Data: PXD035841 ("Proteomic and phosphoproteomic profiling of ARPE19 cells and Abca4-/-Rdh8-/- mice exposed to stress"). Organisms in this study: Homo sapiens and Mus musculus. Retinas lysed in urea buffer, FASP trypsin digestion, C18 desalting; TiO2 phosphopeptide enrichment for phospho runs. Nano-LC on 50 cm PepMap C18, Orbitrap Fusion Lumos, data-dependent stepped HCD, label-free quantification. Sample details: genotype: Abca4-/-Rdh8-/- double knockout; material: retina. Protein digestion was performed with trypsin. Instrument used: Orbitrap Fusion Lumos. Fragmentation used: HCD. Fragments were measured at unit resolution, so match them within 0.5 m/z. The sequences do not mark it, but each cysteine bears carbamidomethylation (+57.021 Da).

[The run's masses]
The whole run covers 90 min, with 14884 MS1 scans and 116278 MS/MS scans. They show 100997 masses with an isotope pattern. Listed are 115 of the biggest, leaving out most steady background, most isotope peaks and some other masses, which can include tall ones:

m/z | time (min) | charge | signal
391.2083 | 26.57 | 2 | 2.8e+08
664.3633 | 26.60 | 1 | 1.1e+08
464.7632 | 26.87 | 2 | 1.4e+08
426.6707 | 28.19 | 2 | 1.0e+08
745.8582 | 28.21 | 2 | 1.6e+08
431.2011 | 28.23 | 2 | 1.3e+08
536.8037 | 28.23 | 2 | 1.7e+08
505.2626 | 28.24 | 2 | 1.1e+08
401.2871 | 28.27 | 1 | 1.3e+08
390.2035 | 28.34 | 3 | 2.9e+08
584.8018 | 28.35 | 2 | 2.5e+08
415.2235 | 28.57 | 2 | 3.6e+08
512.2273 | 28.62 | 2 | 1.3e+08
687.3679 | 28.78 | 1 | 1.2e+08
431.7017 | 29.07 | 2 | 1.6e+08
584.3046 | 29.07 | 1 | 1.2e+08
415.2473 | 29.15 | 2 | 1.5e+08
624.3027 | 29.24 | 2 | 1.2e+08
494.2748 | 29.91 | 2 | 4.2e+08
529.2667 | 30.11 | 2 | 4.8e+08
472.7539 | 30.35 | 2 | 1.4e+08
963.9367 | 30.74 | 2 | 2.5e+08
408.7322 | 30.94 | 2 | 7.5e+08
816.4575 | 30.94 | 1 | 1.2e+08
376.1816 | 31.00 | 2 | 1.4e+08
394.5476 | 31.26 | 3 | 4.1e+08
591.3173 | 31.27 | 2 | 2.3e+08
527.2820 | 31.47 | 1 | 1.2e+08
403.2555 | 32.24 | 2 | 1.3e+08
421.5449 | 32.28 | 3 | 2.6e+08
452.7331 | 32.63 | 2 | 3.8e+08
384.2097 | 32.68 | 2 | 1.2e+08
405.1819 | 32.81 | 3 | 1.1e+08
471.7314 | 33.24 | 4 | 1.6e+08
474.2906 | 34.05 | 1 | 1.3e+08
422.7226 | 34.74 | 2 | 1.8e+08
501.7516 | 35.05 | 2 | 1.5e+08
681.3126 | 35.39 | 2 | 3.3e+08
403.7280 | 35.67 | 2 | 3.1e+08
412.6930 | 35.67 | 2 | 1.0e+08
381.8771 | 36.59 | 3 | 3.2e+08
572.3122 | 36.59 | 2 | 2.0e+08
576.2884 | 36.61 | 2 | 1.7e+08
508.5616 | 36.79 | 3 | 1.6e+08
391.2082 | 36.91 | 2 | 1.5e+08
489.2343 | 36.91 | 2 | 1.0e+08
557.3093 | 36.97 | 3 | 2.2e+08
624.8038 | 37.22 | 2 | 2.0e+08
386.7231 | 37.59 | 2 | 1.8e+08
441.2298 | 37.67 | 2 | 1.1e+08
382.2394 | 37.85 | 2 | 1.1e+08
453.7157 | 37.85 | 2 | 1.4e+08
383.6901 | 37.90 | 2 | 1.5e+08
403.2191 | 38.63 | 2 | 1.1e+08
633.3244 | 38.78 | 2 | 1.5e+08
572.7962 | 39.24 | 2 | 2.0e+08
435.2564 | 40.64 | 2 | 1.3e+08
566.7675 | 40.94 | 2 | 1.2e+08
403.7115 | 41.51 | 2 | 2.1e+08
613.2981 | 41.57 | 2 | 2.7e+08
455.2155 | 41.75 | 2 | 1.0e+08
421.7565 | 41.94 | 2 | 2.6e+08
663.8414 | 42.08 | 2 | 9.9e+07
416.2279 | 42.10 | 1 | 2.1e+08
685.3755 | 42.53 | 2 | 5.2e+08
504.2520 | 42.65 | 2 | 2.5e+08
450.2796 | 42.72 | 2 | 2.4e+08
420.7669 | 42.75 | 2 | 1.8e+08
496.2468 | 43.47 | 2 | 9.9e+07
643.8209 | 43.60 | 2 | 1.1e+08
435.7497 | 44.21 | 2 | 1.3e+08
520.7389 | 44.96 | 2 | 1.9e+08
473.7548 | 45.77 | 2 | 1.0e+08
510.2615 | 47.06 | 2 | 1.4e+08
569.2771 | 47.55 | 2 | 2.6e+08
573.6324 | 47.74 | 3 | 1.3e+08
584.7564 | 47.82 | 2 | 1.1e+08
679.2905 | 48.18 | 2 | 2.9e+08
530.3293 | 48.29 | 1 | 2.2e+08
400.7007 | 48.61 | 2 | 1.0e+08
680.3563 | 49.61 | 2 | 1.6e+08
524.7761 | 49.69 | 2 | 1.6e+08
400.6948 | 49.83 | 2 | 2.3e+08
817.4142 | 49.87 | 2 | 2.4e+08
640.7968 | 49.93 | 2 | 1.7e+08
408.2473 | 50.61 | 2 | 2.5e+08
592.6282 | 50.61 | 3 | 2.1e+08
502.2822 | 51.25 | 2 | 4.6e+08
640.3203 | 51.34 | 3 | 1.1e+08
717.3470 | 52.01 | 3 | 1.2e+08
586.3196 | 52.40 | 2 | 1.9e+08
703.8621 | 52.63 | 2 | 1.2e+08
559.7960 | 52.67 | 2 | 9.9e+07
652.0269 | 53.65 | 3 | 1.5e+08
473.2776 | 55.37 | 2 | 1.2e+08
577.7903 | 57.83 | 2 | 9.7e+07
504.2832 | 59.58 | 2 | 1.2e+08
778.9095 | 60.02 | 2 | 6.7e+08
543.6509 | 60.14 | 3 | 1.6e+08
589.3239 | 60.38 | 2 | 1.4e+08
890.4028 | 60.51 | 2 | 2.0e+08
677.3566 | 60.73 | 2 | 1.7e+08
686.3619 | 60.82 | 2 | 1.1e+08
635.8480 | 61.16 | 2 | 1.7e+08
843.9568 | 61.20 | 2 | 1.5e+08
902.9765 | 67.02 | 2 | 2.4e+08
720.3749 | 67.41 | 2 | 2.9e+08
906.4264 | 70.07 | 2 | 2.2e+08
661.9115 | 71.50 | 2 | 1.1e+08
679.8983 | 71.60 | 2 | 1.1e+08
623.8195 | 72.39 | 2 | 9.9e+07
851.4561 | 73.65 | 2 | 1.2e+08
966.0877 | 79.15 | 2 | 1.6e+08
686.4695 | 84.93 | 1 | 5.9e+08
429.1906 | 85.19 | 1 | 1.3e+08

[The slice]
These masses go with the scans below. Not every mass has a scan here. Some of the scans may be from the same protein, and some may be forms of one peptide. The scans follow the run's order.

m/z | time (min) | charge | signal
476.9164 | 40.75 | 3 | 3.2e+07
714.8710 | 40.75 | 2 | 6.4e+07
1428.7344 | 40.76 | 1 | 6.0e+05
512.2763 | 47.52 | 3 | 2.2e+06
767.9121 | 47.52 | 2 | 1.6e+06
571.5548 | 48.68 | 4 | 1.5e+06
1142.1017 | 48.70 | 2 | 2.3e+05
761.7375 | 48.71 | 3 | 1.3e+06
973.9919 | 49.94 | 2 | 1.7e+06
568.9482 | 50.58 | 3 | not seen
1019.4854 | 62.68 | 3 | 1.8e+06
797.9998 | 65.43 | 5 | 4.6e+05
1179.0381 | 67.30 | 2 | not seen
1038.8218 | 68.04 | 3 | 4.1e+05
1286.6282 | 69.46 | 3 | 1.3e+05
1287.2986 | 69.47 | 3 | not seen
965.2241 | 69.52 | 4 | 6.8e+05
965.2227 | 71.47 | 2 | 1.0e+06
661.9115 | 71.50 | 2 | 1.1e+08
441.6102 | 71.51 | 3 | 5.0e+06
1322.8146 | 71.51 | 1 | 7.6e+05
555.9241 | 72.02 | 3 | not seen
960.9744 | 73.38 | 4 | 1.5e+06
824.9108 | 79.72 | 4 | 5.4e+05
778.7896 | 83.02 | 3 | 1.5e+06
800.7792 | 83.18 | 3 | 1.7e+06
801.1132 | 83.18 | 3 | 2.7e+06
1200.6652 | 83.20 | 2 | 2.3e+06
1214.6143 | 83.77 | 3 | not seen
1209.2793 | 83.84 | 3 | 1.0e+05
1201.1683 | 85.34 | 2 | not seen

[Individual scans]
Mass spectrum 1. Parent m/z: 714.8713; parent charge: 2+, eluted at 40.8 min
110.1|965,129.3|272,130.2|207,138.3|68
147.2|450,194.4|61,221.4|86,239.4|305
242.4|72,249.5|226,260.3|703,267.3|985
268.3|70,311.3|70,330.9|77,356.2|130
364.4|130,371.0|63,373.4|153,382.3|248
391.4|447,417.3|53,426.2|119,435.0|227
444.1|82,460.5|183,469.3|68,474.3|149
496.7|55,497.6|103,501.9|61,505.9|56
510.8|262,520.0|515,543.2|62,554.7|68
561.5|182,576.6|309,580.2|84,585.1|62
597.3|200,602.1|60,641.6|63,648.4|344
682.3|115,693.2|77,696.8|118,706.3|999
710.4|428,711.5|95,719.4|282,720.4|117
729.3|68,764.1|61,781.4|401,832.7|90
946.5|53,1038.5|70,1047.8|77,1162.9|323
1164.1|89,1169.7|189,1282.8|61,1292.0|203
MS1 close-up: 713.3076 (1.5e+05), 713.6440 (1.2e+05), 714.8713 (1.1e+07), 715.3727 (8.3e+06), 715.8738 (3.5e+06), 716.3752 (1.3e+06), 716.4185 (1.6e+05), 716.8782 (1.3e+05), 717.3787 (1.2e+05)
Best match: HEDTNLASSTIIK 99%
Peak identities:
  129.3 y1-H2O
  147.2 y1
  239.4 a2
  242.4 y2-H2O
  260.3 y2
  267.3 b2
  364.4 b3-H2O
  373.4 y3
  382.3 b3
  391.4 b7++
  435.0 b8++
  474.3 y4 or y9++
  561.5 y5
  580.2 b5-NH3
  597.3 b5
  648.4 y6
  706.3 precursor-H2O++
  710.4 b6
  711.5 b6 isotope
  719.4 y7
  720.4 y7 isotope
  781.4 b7
  832.7 y8
  1038.5 b10-H2O
  1047.8 y10
  1162.9 y11
  1169.7 b11
  1282.8 b12
  1292.0 y12

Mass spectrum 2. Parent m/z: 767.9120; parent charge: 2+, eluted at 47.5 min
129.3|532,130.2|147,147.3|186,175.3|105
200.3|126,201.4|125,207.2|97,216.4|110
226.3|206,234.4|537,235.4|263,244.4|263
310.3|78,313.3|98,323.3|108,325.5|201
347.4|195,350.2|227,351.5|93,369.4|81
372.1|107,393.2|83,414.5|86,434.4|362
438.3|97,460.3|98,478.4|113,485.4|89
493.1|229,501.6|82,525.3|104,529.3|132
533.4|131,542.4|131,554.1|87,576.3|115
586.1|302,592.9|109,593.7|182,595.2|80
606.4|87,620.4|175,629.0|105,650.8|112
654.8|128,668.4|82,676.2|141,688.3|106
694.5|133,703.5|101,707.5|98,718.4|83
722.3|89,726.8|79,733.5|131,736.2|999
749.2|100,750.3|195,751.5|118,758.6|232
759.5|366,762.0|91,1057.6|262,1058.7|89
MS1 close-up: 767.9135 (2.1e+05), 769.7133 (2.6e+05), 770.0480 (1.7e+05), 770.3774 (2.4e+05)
Best match: M(+15.99)SDKPLNLSVSLSK 99%
Peak identities:
  129.3 y1-H2O
  147.3 y1
  207.2 a2
  234.4 y2
  347.4 y3
  350.2 b3
  434.4 y4
  460.3 b4-H2O
  478.4 b4
  533.4 y5
  586.1 b11-H2O++
  593.7 y11++
  595.2 b11++
  620.4 y6
  688.3 b6
  694.5 y13++
  733.5 y7
  1057.6 y10
  1058.7 y10 isotope

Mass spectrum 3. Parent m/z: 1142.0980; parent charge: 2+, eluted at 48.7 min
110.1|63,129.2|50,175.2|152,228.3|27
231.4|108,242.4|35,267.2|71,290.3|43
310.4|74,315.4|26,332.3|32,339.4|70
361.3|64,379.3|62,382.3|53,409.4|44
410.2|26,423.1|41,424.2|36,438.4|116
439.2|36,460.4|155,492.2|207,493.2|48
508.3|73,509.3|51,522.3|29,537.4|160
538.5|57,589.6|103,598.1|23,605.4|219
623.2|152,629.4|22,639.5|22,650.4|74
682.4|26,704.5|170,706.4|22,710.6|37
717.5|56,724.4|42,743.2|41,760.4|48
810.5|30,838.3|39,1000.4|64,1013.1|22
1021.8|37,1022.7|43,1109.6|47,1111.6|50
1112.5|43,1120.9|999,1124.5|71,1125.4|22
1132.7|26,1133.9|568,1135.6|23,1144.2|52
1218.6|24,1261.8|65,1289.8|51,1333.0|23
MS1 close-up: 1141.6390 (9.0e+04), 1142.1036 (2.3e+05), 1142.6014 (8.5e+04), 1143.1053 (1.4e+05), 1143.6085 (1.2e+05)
Best match: IKHEDTNLASSTIIK(+43.01)EGIDR 85%
Peak identities:
  110.1 imm. H
  175.2 y1
  242.4 b2
  290.3 y2
  361.3 b3-H2O
  379.3 b3
  460.4 y4
  508.3 b4
  589.6 y5
  605.4 b5-H2O
  623.2 b5
  706.4 b6-H2O
  724.4 b6
  760.4 y6
  810.5 a7
  838.3 b7
  1021.8 y18++
  1022.7 b9
  1109.6 b10
  1261.8 y11
  1333.0 y12

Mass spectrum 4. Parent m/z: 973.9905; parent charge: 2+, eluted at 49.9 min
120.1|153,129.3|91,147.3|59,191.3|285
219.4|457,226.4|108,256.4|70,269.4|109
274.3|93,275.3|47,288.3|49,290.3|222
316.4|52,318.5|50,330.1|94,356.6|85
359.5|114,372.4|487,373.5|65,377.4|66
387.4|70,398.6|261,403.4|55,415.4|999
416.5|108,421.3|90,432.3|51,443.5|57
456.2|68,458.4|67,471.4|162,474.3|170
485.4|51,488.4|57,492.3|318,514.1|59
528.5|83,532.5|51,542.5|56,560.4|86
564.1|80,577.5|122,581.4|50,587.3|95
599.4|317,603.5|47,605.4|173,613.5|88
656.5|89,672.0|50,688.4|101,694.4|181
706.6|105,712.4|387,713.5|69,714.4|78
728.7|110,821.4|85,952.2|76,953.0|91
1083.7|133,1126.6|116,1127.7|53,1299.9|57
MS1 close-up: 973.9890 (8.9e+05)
Best match: AFASDITDPEEDK(+43.01)IPKK 55%; or AFASDITDPEEDKIPK(+43.01)K 25%
Same sequence; the site is what is uncertain.
Peak identities (best match):
  120.1 imm. F
  129.3 y1-H2O
  147.3 y1
  191.3 a2
  219.4 b2
  275.3 y2
  290.3 b3
  372.4 y3
  373.5 y3 isotope
  377.4 b4
  474.3 b5-H2O
  485.4 y4
  492.3 b5
  564.1 y9++
  577.5 a6
  605.4 b6
  656.5 y5
  672.0 y11++
  688.4 b7-H2O
  706.6 b7
  728.7 y12++
  821.4 b8

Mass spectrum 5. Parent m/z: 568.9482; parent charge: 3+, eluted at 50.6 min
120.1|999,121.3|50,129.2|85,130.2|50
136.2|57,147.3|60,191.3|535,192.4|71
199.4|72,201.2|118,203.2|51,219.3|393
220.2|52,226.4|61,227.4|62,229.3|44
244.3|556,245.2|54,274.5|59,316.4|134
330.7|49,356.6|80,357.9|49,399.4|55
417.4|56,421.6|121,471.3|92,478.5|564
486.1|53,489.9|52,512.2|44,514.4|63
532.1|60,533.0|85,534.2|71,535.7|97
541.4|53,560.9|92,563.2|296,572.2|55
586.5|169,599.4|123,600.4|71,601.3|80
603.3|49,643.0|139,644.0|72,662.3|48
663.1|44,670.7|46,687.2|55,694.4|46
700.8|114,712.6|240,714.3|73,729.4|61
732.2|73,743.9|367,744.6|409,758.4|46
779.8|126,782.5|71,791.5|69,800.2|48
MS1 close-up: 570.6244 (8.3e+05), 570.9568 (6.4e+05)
Best match: FASDITDPEEDKIPK 99%
Peak identities:
  120.1 imm. F
  129.2 y1-H2O
  147.3 y1
  191.3 a2
  201.2 b2-H2O
  219.3 b2
  244.3 y2
  478.5 y8++
  535.7 y9++
  563.2 precursor-H2O+++
  586.5 y10++
  643.0 y11++
  700.8 y12++
  712.6 y6-NH3
  743.9 y13++
  779.8 y14++

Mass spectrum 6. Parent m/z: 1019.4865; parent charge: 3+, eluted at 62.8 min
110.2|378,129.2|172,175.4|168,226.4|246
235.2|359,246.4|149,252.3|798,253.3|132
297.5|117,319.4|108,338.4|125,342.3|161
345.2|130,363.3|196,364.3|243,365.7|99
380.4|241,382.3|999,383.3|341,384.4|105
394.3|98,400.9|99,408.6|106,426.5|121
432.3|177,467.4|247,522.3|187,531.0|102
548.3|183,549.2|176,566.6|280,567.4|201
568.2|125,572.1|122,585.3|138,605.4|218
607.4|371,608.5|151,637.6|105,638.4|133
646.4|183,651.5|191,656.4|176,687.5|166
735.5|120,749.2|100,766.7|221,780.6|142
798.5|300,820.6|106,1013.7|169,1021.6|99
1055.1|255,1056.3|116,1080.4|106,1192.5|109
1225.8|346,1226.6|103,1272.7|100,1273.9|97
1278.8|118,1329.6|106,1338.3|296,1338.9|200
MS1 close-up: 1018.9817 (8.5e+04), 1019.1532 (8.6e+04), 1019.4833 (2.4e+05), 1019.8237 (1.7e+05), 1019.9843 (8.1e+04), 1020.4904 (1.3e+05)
Best match: LMHPQPEDPAKESVQDEN(+0.98)LVFEEFAR 30%; or LMHPQPEDPAKESVQ(+0.98)DENLVFEEFAR 25%
Same sequence; the site is what is uncertain.
Peak identities (best match):
  110.2 imm. H
  175.4 y1
  364.3 b3-H2O
  382.3 b3
  383.3 b3 isotope
  522.3 y4
  607.4 b5
  608.5 b5 isotope
  651.5 y5
  687.5 b12++ or b6-NH3
  780.6 b14++
  798.5 y6
  1013.7 precursor-H2O+++
  1055.1 y18++
  1225.8 y21++
  1338.3 y23++

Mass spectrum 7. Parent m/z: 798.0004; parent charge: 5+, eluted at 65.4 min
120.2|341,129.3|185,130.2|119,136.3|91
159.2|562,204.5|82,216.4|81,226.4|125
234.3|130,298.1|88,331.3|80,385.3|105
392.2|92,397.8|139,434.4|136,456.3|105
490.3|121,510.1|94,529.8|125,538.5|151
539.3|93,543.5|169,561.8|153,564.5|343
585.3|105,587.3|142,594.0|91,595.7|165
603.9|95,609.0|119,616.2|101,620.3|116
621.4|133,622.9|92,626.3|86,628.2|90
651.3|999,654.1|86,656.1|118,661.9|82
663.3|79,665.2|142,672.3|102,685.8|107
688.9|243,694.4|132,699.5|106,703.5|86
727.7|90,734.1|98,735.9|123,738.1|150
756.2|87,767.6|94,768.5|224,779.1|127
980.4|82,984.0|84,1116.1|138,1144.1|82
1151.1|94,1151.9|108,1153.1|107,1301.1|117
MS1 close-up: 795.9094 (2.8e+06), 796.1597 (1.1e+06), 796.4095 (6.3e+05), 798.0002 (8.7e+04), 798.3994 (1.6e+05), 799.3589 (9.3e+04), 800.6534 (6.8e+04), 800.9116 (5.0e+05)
Best match: KVQHAPPEMGPQPSAEASWQFFM(+15.99)SDKPLNLSVSLSK selected as M+1 60%; or KVQHAPPEMGPQPSAEASWQFFM(+15.99)SDKPLN(+0.98)LSVSLSK 15%
Peak identities (best match):
  120.2 imm. F
  129.3 y1-H2O
  159.2 imm. W
  234.3 y2
  331.3 b6++
  434.4 y4
  510.1 b9++
  538.5 b10++
  564.5 b5
  620.3 y6
  651.3 b12++ or y12++
  699.5 b13++
  1116.1 y19++
  1151.1 y20++

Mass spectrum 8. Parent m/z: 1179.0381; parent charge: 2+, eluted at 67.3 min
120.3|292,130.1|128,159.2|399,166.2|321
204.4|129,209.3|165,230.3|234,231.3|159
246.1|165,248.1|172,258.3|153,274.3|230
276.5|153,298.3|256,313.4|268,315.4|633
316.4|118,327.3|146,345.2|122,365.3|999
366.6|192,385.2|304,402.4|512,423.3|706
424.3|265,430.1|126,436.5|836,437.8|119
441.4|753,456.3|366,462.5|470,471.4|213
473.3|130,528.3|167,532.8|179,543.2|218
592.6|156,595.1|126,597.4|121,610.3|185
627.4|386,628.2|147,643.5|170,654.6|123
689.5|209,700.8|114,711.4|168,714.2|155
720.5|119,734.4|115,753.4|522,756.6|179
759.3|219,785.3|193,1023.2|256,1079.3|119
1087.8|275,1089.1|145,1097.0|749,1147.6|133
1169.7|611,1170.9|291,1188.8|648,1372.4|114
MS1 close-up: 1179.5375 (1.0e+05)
Best match: VQHAPPEM(+15.99)GPQPSAEASWQFF 98%
Peak identities:
  120.3 imm. F
  159.2 imm. W
  166.2 y1
  313.4 y2
  365.3 b3
  423.3 y3-H2O
  424.3 y3-H2O isotope
  436.5 b4
  441.4 y3
  595.1 b11++
  627.4 y4
  628.2 y4 isotope
  643.5 b12++
  759.3 b7
  785.3 y6
  1023.2 b19++
  1097.0 b20++
  1169.7 y10
  1188.8 b11

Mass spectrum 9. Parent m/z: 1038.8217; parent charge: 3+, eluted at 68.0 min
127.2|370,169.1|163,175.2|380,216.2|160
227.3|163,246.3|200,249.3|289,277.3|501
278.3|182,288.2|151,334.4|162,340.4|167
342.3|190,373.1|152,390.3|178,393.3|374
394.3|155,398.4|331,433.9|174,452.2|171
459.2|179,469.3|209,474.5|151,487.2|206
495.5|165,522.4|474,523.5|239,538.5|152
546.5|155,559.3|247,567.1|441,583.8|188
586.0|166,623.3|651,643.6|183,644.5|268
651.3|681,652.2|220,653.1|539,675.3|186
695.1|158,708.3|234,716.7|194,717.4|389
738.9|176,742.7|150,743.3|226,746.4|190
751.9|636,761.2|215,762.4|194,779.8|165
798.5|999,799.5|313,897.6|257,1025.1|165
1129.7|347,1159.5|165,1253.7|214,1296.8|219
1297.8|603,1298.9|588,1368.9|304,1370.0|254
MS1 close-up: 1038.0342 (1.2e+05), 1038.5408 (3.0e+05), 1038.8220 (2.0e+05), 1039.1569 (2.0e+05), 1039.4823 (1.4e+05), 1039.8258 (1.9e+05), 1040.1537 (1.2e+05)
Best match: LM(+15.99)HPQPEDPAK(+43.01)ESVQDENLVFEEFAR 85%
Peak identities:
  175.2 y1
  246.3 y2
  393.3 y3
  522.4 y4
  567.1 b10++
  623.3 b5
  651.3 y5
  652.2 y5 isotope
  798.5 y6
  799.5 y6 isotope
  897.6 y7
  1159.5 b20++
  1253.7 y10
  1368.9 y11
  1370.0 y11 isotope

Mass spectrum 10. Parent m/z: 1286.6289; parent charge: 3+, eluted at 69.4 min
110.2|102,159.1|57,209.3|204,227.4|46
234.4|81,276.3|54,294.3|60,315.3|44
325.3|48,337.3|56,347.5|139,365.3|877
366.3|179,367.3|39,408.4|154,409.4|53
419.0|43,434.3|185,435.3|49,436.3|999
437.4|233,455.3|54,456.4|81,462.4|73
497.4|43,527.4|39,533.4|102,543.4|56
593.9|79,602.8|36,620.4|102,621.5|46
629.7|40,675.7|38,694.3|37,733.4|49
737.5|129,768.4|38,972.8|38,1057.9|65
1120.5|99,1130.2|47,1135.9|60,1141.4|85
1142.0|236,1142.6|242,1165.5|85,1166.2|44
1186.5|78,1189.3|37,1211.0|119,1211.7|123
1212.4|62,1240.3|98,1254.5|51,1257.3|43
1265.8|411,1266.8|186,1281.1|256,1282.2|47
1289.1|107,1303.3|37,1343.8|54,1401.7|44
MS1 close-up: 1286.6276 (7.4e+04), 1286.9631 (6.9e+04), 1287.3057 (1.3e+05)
Against scan 2, the neutral mass is about 2323.06 Da heavier. Shared peaks include that scan's y2, y3, y4, y5, y6, y7 and y11++.
Best match: VQHAPPEMGPQPSAEASWQFFM(+15.99)SDKPLN(+0.98)LSVSLSK 50%; or VQHAPPEMGPQPSAEASWQFFM(+15.99)SDKPLNLSVSLSK selected as M+1 15%; or VQHAPPEM(+15.99)GPQPSAEASWQFFMSDKPLN(+0.98)LSVSLSK 5%
Peak identities (best match):
  110.2 imm. H
  159.1 imm. W
  234.4 y2
  337.3 a3
  347.5 y3
  365.3 b3
  366.3 b3 isotope
  408.4 a4
  434.3 y4
  435.3 y4 isotope
  436.3 b4
  437.4 b4 isotope
  533.4 y5
  593.9 y11++
  620.4 y6
  621.5 y6 isotope
  733.4 y7
  1142.6 b31+++ or y20-H2O++
  1165.5 y32+++ or b32-H2O+++
  1211.0 y33+++
  1343.8 y24++

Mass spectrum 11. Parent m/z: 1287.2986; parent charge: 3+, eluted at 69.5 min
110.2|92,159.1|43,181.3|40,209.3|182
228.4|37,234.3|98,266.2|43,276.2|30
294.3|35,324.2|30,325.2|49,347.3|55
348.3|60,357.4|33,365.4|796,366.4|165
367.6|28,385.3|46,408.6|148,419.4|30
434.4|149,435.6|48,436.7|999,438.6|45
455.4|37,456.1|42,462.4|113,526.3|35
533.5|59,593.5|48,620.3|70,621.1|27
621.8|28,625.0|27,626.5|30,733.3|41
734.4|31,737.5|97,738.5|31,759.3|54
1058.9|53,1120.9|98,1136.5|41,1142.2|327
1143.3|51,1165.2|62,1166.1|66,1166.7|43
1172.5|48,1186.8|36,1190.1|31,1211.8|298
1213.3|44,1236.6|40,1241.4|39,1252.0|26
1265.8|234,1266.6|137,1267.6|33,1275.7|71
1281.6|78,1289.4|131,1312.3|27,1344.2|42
Best match: VQHAPPEMGPQPSAEASWQFFM(+15.99)SDKPLN(+0.98)LSVSLSK selected as M+2 50%; or VQHAPPEMGPQPSAEASWQFFM(+15.99)SDKPLNLSVSLSK selected as M+3 30%; or VQHAPPEM(+15.99)GPQPSAEASWQFFMSDKPLNLSVSLSK selected as M+3 10%
Peak identities (best match):
  110.2 imm. H
  159.1 imm. W
  228.4 b2
  234.3 y2
  348.3 b3-NH3
  365.4 b3
  366.4 b3 isotope
  419.4 b4-NH3
  434.4 y4
  435.6 y4 isotope
  436.7 b4
  1058.9 y10
  1186.8 y11

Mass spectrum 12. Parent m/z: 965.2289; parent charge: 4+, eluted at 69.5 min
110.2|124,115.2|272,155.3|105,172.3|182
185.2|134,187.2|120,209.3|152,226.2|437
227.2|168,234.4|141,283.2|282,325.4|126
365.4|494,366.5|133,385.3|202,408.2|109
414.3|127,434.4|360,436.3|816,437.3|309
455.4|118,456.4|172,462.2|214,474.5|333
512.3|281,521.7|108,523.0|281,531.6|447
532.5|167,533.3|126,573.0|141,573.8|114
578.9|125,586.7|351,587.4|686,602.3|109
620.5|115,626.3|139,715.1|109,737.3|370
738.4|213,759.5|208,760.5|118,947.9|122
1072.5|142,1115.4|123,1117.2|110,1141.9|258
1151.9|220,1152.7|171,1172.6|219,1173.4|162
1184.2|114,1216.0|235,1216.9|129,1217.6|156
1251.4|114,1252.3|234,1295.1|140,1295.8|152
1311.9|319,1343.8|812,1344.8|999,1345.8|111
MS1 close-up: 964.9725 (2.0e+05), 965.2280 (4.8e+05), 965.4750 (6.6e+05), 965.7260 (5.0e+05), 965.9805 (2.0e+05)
Best match: VQHAPPEMGPQPSAEASWQFFM(+15.99)SDKPLN(+0.98)LSVSLSK 30%; or VQHAPPEMGPQPSAEASWQFFM(+15.99)SDKPLNLSVSLSK selected as M+1 30%; or VQHAPPEMGPQPSAEASWQ(+0.98)FFM(+15.99)SDKPLNLSVSLSK 25%
Peak identities (best match):
  110.2 imm. H
  234.4 y2
  365.4 b3
  366.5 b3 isotope
  434.4 y4
  436.3 b4
  437.3 b4 isotope
  474.5 b9++
  523.0 b10++
  620.5 y6
  759.5 b7
  760.5 b7 isotope
  1072.5 y18++
  1141.9 y31+++
  1151.9 y20++
  1172.6 b11
  1173.4 b11 isotope
  1216.0 y21++
  1295.1 y23++
  1343.8 y24++

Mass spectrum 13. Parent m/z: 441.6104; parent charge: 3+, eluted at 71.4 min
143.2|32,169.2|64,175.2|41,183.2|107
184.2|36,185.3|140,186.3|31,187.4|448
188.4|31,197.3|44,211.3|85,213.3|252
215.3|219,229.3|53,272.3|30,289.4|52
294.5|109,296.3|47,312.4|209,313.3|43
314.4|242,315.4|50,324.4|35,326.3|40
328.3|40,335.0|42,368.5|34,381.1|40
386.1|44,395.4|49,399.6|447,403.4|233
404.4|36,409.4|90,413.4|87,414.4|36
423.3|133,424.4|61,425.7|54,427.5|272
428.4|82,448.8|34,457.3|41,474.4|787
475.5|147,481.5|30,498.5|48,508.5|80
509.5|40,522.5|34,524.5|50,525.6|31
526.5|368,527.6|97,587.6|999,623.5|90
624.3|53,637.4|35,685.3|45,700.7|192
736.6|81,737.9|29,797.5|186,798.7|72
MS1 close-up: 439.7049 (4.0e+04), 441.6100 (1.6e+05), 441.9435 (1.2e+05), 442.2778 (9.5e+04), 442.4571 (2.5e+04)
Best match: TLVLVPLLANNR 99%
Peak identities:
  175.2 y1
  187.4 a2
  197.3 b2-H2O
  215.3 b2
  272.3 y2-NH3
  289.4 y2
  294.5 y5++
  296.3 b3-H2O
  312.4 b6++
  314.4 b3
  399.6 y7++
  403.4 y3
  404.4 y3 isotope
  409.4 b4-H2O
  427.5 b4
  428.4 b4 isotope
  474.4 y4
  475.5 y4 isotope
  508.5 b5-H2O
  526.5 b5
  527.6 b5 isotope
  587.6 y5
  623.5 b6
  700.7 y6
  736.6 b7
  797.5 y7
  798.7 y7 isotope

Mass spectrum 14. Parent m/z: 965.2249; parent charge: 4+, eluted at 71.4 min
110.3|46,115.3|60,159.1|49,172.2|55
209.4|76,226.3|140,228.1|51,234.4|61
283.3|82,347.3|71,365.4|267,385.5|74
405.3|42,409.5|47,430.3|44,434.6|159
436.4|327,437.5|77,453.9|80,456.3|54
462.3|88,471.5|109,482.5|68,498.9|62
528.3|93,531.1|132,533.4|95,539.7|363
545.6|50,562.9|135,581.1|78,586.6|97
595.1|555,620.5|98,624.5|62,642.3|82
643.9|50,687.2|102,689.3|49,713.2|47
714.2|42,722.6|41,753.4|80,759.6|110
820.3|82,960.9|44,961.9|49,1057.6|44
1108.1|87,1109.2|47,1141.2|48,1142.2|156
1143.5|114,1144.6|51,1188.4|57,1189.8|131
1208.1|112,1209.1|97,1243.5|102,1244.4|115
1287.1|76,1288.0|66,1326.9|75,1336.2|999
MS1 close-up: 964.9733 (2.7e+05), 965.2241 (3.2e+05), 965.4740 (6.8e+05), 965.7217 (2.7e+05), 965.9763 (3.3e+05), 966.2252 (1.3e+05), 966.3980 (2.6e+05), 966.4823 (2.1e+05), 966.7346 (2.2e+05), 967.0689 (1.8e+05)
Best match: VQHAPPEM(+15.99)GPQPSAEASWQFFMSDKPLNLSVSLSK selected as M+1 40%; or VQHAPPEM(+15.99)GPQPSAEASWQ(+0.98)FFMSDKPLNLSVSLSK 35%; or VQHAPPEM(+15.99)GPQPSAEASWQFFMSDKPLN(+0.98)LSVSLSK 5%
Peak identities (best match):
  110.3 imm. H
  159.1 imm. W
  228.1 b2
  234.4 y2
  365.4 b3
  436.4 b4
  437.5 b4 isotope
  453.9 b8++
  482.5 b9++
  531.1 b10++
  533.4 y5 or b5
  595.1 b11++
  620.5 y6
  687.2 b13++
  722.6 b14++
  759.6 b7
  1142.2 b31+++
  1143.5 y20++
  1208.1 y21++
  1243.5 y22++
  1336.2 b24++

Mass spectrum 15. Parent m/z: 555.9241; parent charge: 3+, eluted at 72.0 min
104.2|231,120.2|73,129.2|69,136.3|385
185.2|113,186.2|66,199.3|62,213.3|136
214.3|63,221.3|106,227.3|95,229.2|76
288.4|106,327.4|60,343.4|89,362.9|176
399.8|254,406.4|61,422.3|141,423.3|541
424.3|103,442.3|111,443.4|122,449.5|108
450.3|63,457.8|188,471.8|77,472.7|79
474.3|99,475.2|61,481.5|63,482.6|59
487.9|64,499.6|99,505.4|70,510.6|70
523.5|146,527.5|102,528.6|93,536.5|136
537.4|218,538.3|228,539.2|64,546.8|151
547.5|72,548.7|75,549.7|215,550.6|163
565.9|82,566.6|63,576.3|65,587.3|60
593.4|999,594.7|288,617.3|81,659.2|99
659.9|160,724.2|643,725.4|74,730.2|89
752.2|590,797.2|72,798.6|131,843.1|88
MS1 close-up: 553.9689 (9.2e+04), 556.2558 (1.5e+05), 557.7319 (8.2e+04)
Best match: YGQEDIDVMGLTFR + a sodium ion in place of a proton (+21.982 Da) (site open) 90%
Peak identities:
  104.2 imm. M
  120.2 imm. F
  136.3 imm. Y
  221.3 b2
  362.9 y6++
  422.3 b7++
  423.3 y3
  424.3 y3 isotope
  536.5 y4
  537.4 b9++ or y9++
  565.9 b10++
  593.4 y5
  752.2 y13++

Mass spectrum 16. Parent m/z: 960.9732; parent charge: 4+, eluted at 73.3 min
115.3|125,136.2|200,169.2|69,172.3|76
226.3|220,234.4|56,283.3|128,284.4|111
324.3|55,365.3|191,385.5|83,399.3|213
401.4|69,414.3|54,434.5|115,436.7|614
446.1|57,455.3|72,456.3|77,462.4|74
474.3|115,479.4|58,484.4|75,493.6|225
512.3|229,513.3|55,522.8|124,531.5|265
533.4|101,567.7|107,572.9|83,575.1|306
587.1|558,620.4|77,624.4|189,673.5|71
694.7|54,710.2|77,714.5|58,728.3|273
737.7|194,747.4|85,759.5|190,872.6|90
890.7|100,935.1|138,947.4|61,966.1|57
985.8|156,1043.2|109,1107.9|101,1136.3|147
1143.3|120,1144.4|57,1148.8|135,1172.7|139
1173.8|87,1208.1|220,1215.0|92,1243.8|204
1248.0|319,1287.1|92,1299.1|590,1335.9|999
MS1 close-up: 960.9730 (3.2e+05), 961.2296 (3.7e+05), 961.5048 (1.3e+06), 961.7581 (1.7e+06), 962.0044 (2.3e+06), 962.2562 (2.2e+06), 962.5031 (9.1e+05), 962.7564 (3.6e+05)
Compared with scan 2, this peptide measures about 2306.05 Da heavier. The peaks in common include that scan's y2, y4, y6 and y13++.
Best match: VQHAPPEMGPQPSAEASWQFFMSDKPLNLSVSLSK 99%
Peak identities:
  234.4 y2
  365.3 b3
  434.5 y4
  446.1 b8++
  474.3 b9++
  522.8 b10++
  533.4 y5 or b5
  587.1 b11++
  620.4 y6
  694.7 y13++
  710.2 y18+++
  714.5 b14++
  759.5 b7
  872.6 b8-H2O
  890.7 b8 or y24+++
  947.4 b9
  1107.9 y19++
  1136.3 y31+++
  1143.3 y20++
  1172.7 b11
  1173.8 b11 isotope
  1208.1 y21++
  1248.0 y34+++
  1287.1 y23++

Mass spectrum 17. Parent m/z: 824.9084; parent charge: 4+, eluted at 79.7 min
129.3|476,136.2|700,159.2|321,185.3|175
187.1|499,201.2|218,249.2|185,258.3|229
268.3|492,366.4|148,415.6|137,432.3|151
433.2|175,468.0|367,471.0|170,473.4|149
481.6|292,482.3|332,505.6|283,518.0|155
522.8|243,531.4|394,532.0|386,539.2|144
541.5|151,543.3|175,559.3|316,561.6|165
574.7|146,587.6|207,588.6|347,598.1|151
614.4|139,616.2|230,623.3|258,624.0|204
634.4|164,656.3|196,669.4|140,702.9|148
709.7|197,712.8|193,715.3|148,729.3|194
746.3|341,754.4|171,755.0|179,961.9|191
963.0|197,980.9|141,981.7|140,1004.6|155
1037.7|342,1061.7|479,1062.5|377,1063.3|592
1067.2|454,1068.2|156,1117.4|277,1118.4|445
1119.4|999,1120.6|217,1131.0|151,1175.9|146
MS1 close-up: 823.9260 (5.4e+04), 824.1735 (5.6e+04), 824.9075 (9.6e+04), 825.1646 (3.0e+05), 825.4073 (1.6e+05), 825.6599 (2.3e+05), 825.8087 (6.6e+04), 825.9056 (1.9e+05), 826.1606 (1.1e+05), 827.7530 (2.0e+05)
Best match: unidentified

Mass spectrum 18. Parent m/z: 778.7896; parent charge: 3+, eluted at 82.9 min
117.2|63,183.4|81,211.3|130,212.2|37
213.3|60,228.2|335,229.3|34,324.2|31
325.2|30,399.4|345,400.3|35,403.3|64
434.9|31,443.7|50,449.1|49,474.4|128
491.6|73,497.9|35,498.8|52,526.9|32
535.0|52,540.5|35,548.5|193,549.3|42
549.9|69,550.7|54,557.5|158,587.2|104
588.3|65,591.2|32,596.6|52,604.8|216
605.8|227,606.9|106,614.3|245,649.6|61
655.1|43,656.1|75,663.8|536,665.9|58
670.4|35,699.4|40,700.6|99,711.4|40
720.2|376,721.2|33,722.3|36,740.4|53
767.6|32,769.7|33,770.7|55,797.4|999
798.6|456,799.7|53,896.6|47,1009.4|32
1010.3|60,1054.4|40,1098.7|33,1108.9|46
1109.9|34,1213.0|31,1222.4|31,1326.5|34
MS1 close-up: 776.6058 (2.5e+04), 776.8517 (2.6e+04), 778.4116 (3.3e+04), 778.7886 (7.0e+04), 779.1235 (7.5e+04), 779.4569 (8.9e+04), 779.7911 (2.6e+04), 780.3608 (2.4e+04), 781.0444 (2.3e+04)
Compared with scan 13, the neutral mass is about 1011.54 Da heavier. Shared peaks include that scan's y3, y4, y5, y6, y7 and y7++.
Best match: VQPNSTLTK(+43.01)TLVLVPLLANNR 75%
Peak identities:
  211.3 b2-NH3
  228.2 b2
  399.4 y7++
  403.3 y3
  474.4 y4
  548.5 b10-H2O++
  557.5 b10++
  587.2 y5
  604.8 b11-H2O++
  605.8 b11-NH3++
  614.3 b11++
  663.8 b12++
  700.6 y6
  720.2 b13++
  740.4 b7
  769.7 b14++
  797.4 y7
  798.6 y7 isotope
  896.6 y8
  1054.4 y19++
  1108.9 y10
  1109.9 y10 isotope

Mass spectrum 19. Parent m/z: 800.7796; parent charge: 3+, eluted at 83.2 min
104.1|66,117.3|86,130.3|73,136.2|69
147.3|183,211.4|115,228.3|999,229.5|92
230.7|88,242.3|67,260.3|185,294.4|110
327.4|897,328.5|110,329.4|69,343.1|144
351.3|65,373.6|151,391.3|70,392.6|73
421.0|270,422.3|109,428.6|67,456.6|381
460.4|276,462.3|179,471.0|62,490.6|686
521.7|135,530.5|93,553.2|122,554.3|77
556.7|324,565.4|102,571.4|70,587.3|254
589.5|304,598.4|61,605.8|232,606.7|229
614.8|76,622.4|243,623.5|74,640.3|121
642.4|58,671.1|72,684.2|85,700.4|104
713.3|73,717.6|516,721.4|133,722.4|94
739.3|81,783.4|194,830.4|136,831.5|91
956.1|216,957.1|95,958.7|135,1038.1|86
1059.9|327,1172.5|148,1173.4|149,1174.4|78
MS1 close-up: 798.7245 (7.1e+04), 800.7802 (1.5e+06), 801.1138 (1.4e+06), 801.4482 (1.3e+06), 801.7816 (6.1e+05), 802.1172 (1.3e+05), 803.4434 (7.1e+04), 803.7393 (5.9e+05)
Best match: VQVYPPVGAMSVLTQLQESLLK 99%
Peak identities:
  104.1 imm. M
  130.3 y1-NH3
  136.2 imm. Y
  147.3 y1
  228.3 b2
  242.3 y2-H2O
  260.3 y2
  294.4 b5++
  327.4 b3
  343.1 b6++
  373.6 y3
  392.6 b7++
  421.0 b8++
  456.6 b9++
  460.4 y4
  462.3 a4
  490.6 b4
  530.5 y9++
  556.7 b11-H2O++
  565.4 b11++
  571.4 y5-H2O
  587.3 y10++ or b5
  589.5 y5
  671.1 y12-H2O++
  713.3 b14-H2O++
  717.6 y6
  783.4 b7
  956.1 y18++
  958.7 y8
  1059.9 y9

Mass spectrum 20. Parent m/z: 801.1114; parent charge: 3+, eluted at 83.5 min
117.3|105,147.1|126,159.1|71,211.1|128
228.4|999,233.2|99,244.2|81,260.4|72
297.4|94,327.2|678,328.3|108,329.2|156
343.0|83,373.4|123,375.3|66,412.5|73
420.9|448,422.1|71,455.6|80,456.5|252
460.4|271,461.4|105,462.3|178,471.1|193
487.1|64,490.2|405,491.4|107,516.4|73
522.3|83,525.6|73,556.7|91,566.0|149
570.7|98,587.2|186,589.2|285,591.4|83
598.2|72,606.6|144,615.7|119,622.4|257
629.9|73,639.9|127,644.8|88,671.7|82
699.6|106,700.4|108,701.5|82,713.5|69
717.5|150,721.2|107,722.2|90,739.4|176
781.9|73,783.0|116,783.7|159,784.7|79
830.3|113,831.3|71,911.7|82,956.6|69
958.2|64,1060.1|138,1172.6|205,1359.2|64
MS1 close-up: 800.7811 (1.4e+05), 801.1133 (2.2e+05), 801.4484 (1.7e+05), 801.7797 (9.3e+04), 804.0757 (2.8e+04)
Best match: VQVYPPVGAMSVLTQLQESLLK selected as M+1 85%
Peak identities:
  147.1 y1
  211.1 b2-NH3
  228.4 b2
  260.4 y2
  327.2 b3
  373.4 y3
  420.9 b8++
  456.5 b9++
  460.4 y4
  461.4 y4 isotope
  462.3 a4
  490.2 b4
  587.2 b5
  589.2 y5
  700.4 y6-NH3
  717.5 y6
  830.3 y7
  831.3 y7 isotope
  911.7 b9
  1172.6 y10

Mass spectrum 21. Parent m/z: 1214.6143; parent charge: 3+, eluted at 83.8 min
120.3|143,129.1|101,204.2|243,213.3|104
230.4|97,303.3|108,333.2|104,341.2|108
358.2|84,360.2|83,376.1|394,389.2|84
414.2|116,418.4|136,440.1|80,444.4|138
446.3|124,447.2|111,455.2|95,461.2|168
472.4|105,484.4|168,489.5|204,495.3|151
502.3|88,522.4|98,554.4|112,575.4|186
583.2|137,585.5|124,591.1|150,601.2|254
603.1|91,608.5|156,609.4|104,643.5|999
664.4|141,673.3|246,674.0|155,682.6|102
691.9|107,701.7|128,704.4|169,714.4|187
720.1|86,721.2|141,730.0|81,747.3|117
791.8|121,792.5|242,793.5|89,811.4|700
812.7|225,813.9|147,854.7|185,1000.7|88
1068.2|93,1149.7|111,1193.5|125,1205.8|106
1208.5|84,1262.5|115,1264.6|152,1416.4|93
Best match: KLGDNTYPFLLTFPDYLPCSVM(+15.99)LQPAPQDVGK selected as M+1 85%
Peak identities:
  120.3 imm. F
  129.1 y1-H2O
  204.2 y2
  303.3 y3
  414.2 b4
  418.4 y4
  575.4 b10++
  643.5 y6
  682.6 b12++
  714.4 y7
  792.5 b7
  793.5 b7 isotope
  811.4 y8
  1149.7 b10
  1208.5 precursor-H2O+++

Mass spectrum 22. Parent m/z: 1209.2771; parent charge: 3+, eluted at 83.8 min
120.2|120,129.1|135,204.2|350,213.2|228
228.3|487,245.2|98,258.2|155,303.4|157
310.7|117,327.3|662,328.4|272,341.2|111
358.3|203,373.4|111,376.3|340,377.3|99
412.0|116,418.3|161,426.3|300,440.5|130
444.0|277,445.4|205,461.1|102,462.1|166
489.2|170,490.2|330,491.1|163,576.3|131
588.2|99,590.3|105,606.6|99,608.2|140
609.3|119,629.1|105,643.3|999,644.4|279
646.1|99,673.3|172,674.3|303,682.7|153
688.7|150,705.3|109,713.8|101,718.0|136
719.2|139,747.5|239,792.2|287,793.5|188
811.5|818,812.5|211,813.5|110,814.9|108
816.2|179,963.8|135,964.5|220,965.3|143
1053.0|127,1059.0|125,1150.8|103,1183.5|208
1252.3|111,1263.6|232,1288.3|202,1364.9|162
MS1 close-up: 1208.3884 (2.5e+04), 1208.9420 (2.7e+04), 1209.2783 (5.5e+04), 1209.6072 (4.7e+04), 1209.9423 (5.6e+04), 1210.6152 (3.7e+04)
Best match: KLGDN(+0.98)TYPFLLTFPDYLPCSVMLQPAPQDVGK 35%; or KLGDNTYPFLLTFPDYLPCSVMLQPAPQDVGK selected as M+1 20%
Peak identities (best match):
  120.2 imm. F
  129.1 y1-H2O
  204.2 y2
  303.4 y3
  418.3 y4
  643.3 y6
  644.4 y6 isotope
  793.5 b7 or y8-H2O
  811.5 y8
  812.5 y8 isotope
  1150.8 b10
  1183.5 y11
  1263.6 b11

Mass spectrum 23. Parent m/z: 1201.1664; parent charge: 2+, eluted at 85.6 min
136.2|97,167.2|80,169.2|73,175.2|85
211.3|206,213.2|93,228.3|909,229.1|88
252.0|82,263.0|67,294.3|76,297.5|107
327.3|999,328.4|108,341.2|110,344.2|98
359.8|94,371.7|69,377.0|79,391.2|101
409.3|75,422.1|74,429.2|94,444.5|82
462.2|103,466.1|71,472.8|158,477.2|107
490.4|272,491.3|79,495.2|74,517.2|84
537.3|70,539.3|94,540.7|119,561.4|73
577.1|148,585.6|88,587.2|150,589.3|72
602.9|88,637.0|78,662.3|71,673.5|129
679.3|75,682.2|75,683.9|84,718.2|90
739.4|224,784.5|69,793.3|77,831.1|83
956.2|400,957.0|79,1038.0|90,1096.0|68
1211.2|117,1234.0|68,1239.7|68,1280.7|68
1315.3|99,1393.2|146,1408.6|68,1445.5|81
Best match: VQVYPPVGAMSVLTQLQESLLK selected as M+1 45%; or VQVYPPVGAMSVLTQLQ(+0.98)ESLLK 10%
The extra dalton could be deamidation or an isotope peak.
Peak identities (best match):
  136.2 imm. Y
  211.3 b2-NH3
  228.3 b2
  327.3 b3
  462.2 a4
  490.4 b4
  491.3 b4 isotope
  587.2 b5
  589.3 y5
  956.2 y18++
  1038.0 y19++

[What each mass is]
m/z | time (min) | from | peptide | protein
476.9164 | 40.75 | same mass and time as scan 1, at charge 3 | HEDTNLASSTIIK | Sag
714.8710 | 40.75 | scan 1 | HEDTNLASSTIIK | Sag
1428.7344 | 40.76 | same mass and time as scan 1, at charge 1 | HEDTNLASSTIIK | Sag
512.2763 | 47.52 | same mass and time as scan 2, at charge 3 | M(+15.99)SDKPLNLSVSLSK | Sag
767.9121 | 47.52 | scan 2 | M(+15.99)SDKPLNLSVSLSK | Sag
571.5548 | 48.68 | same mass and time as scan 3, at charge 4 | IKHEDTNLASSTIIK(+43.01)EGIDR | Sag
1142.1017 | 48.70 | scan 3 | IKHEDTNLASSTIIK(+43.01)EGIDR | Sag
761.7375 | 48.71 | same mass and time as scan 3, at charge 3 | IKHEDTNLASSTIIK(+43.01)EGIDR | Sag
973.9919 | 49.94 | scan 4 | AFASDITDPEEDK(+43.01)IPKK (uncertain) | Sag, if the peptide is right
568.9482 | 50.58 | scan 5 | FASDITDPEEDKIPK | Sag
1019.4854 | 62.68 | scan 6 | LMHPQPEDPAKESVQDEN(+0.98)LVFEEFAR (only a guess) | Sag, if the peptide is right
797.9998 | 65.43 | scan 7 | KVQHAPPEMGPQPSAEASWQFFM(+15.99)SDKPLNLSVSLSK selected as M+1 (uncertain) | Sag, if the peptide is right
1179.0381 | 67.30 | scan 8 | VQHAPPEM(+15.99)GPQPSAEASWQFF | Sag
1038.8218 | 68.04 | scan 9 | LM(+15.99)HPQPEDPAK(+43.01)ESVQDENLVFEEFAR | Sag
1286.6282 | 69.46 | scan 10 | VQHAPPEMGPQPSAEASWQFFM(+15.99)SDKPLN(+0.98)LSVSLSK (uncertain) | Sag, if the peptide is right
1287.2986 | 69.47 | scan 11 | VQHAPPEMGPQPSAEASWQFFM(+15.99)SDKPLN(+0.98)LSVSLSK selected as M+2 (modification uncertain) | Sag
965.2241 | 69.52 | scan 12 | VQHAPPEMGPQPSAEASWQFFM(+15.99)SDKPLN(+0.98)LSVSLSK (modification uncertain) | Sag
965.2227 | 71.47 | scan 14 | VQHAPPEM(+15.99)GPQPSAEASWQFFMSDKPLNLSVSLSK selected as M+1 (only a guess) | Sag, if the peptide is right
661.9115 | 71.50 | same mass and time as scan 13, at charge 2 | TLVLVPLLANNR | Sag
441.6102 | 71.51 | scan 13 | TLVLVPLLANNR | Sag
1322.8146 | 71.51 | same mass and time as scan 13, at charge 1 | TLVLVPLLANNR | Sag
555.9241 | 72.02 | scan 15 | YGQEDIDVMGLTFR with a sodium ion in place of a proton (+21.982 Da) (unlocalised) | Sag
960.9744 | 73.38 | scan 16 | VQHAPPEMGPQPSAEASWQFFMSDKPLNLSVSLSK | Sag
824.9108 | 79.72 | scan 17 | no label | -
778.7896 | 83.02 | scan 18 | VQPNSTLTK(+43.01)TLVLVPLLANNR (uncertain) | Sag, if the peptide is right
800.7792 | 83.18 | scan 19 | VQVYPPVGAMSVLTQLQESLLK | Sag
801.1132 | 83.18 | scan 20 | VQVYPPVGAMSVLTQLQESLLK selected as M+1 | Sag
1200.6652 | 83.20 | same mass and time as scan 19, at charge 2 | VQVYPPVGAMSVLTQLQESLLK | Sag
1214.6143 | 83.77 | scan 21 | KLGDNTYPFLLTFPDYLPCSVM(+15.99)LQPAPQDVGK selected as M+1 | Sag
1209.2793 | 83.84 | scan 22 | KLGDN(+0.98)TYPFLLTFPDYLPCSVMLQPAPQDVGK (only a guess) | Sag, if the peptide is right
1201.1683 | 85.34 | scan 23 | VQVYPPVGAMSVLTQLQESLLK selected as M+1 (only a guess) | Sag, if the peptide is right

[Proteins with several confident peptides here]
- Scans 1, 2, 3, 5, 8, 9, 11, 12, 13, 15, 16, 19, 20 and 21: 11 peptides of S-arrestin (Sag, P20443). These scans cover residues 68-81, 89-142, 153-167, 178-212, 278-289, 300-319 and 356-381 of its 403 residues. Scans 4, 6, 7, 10, 14, 18, 22 and 23 may belong here too.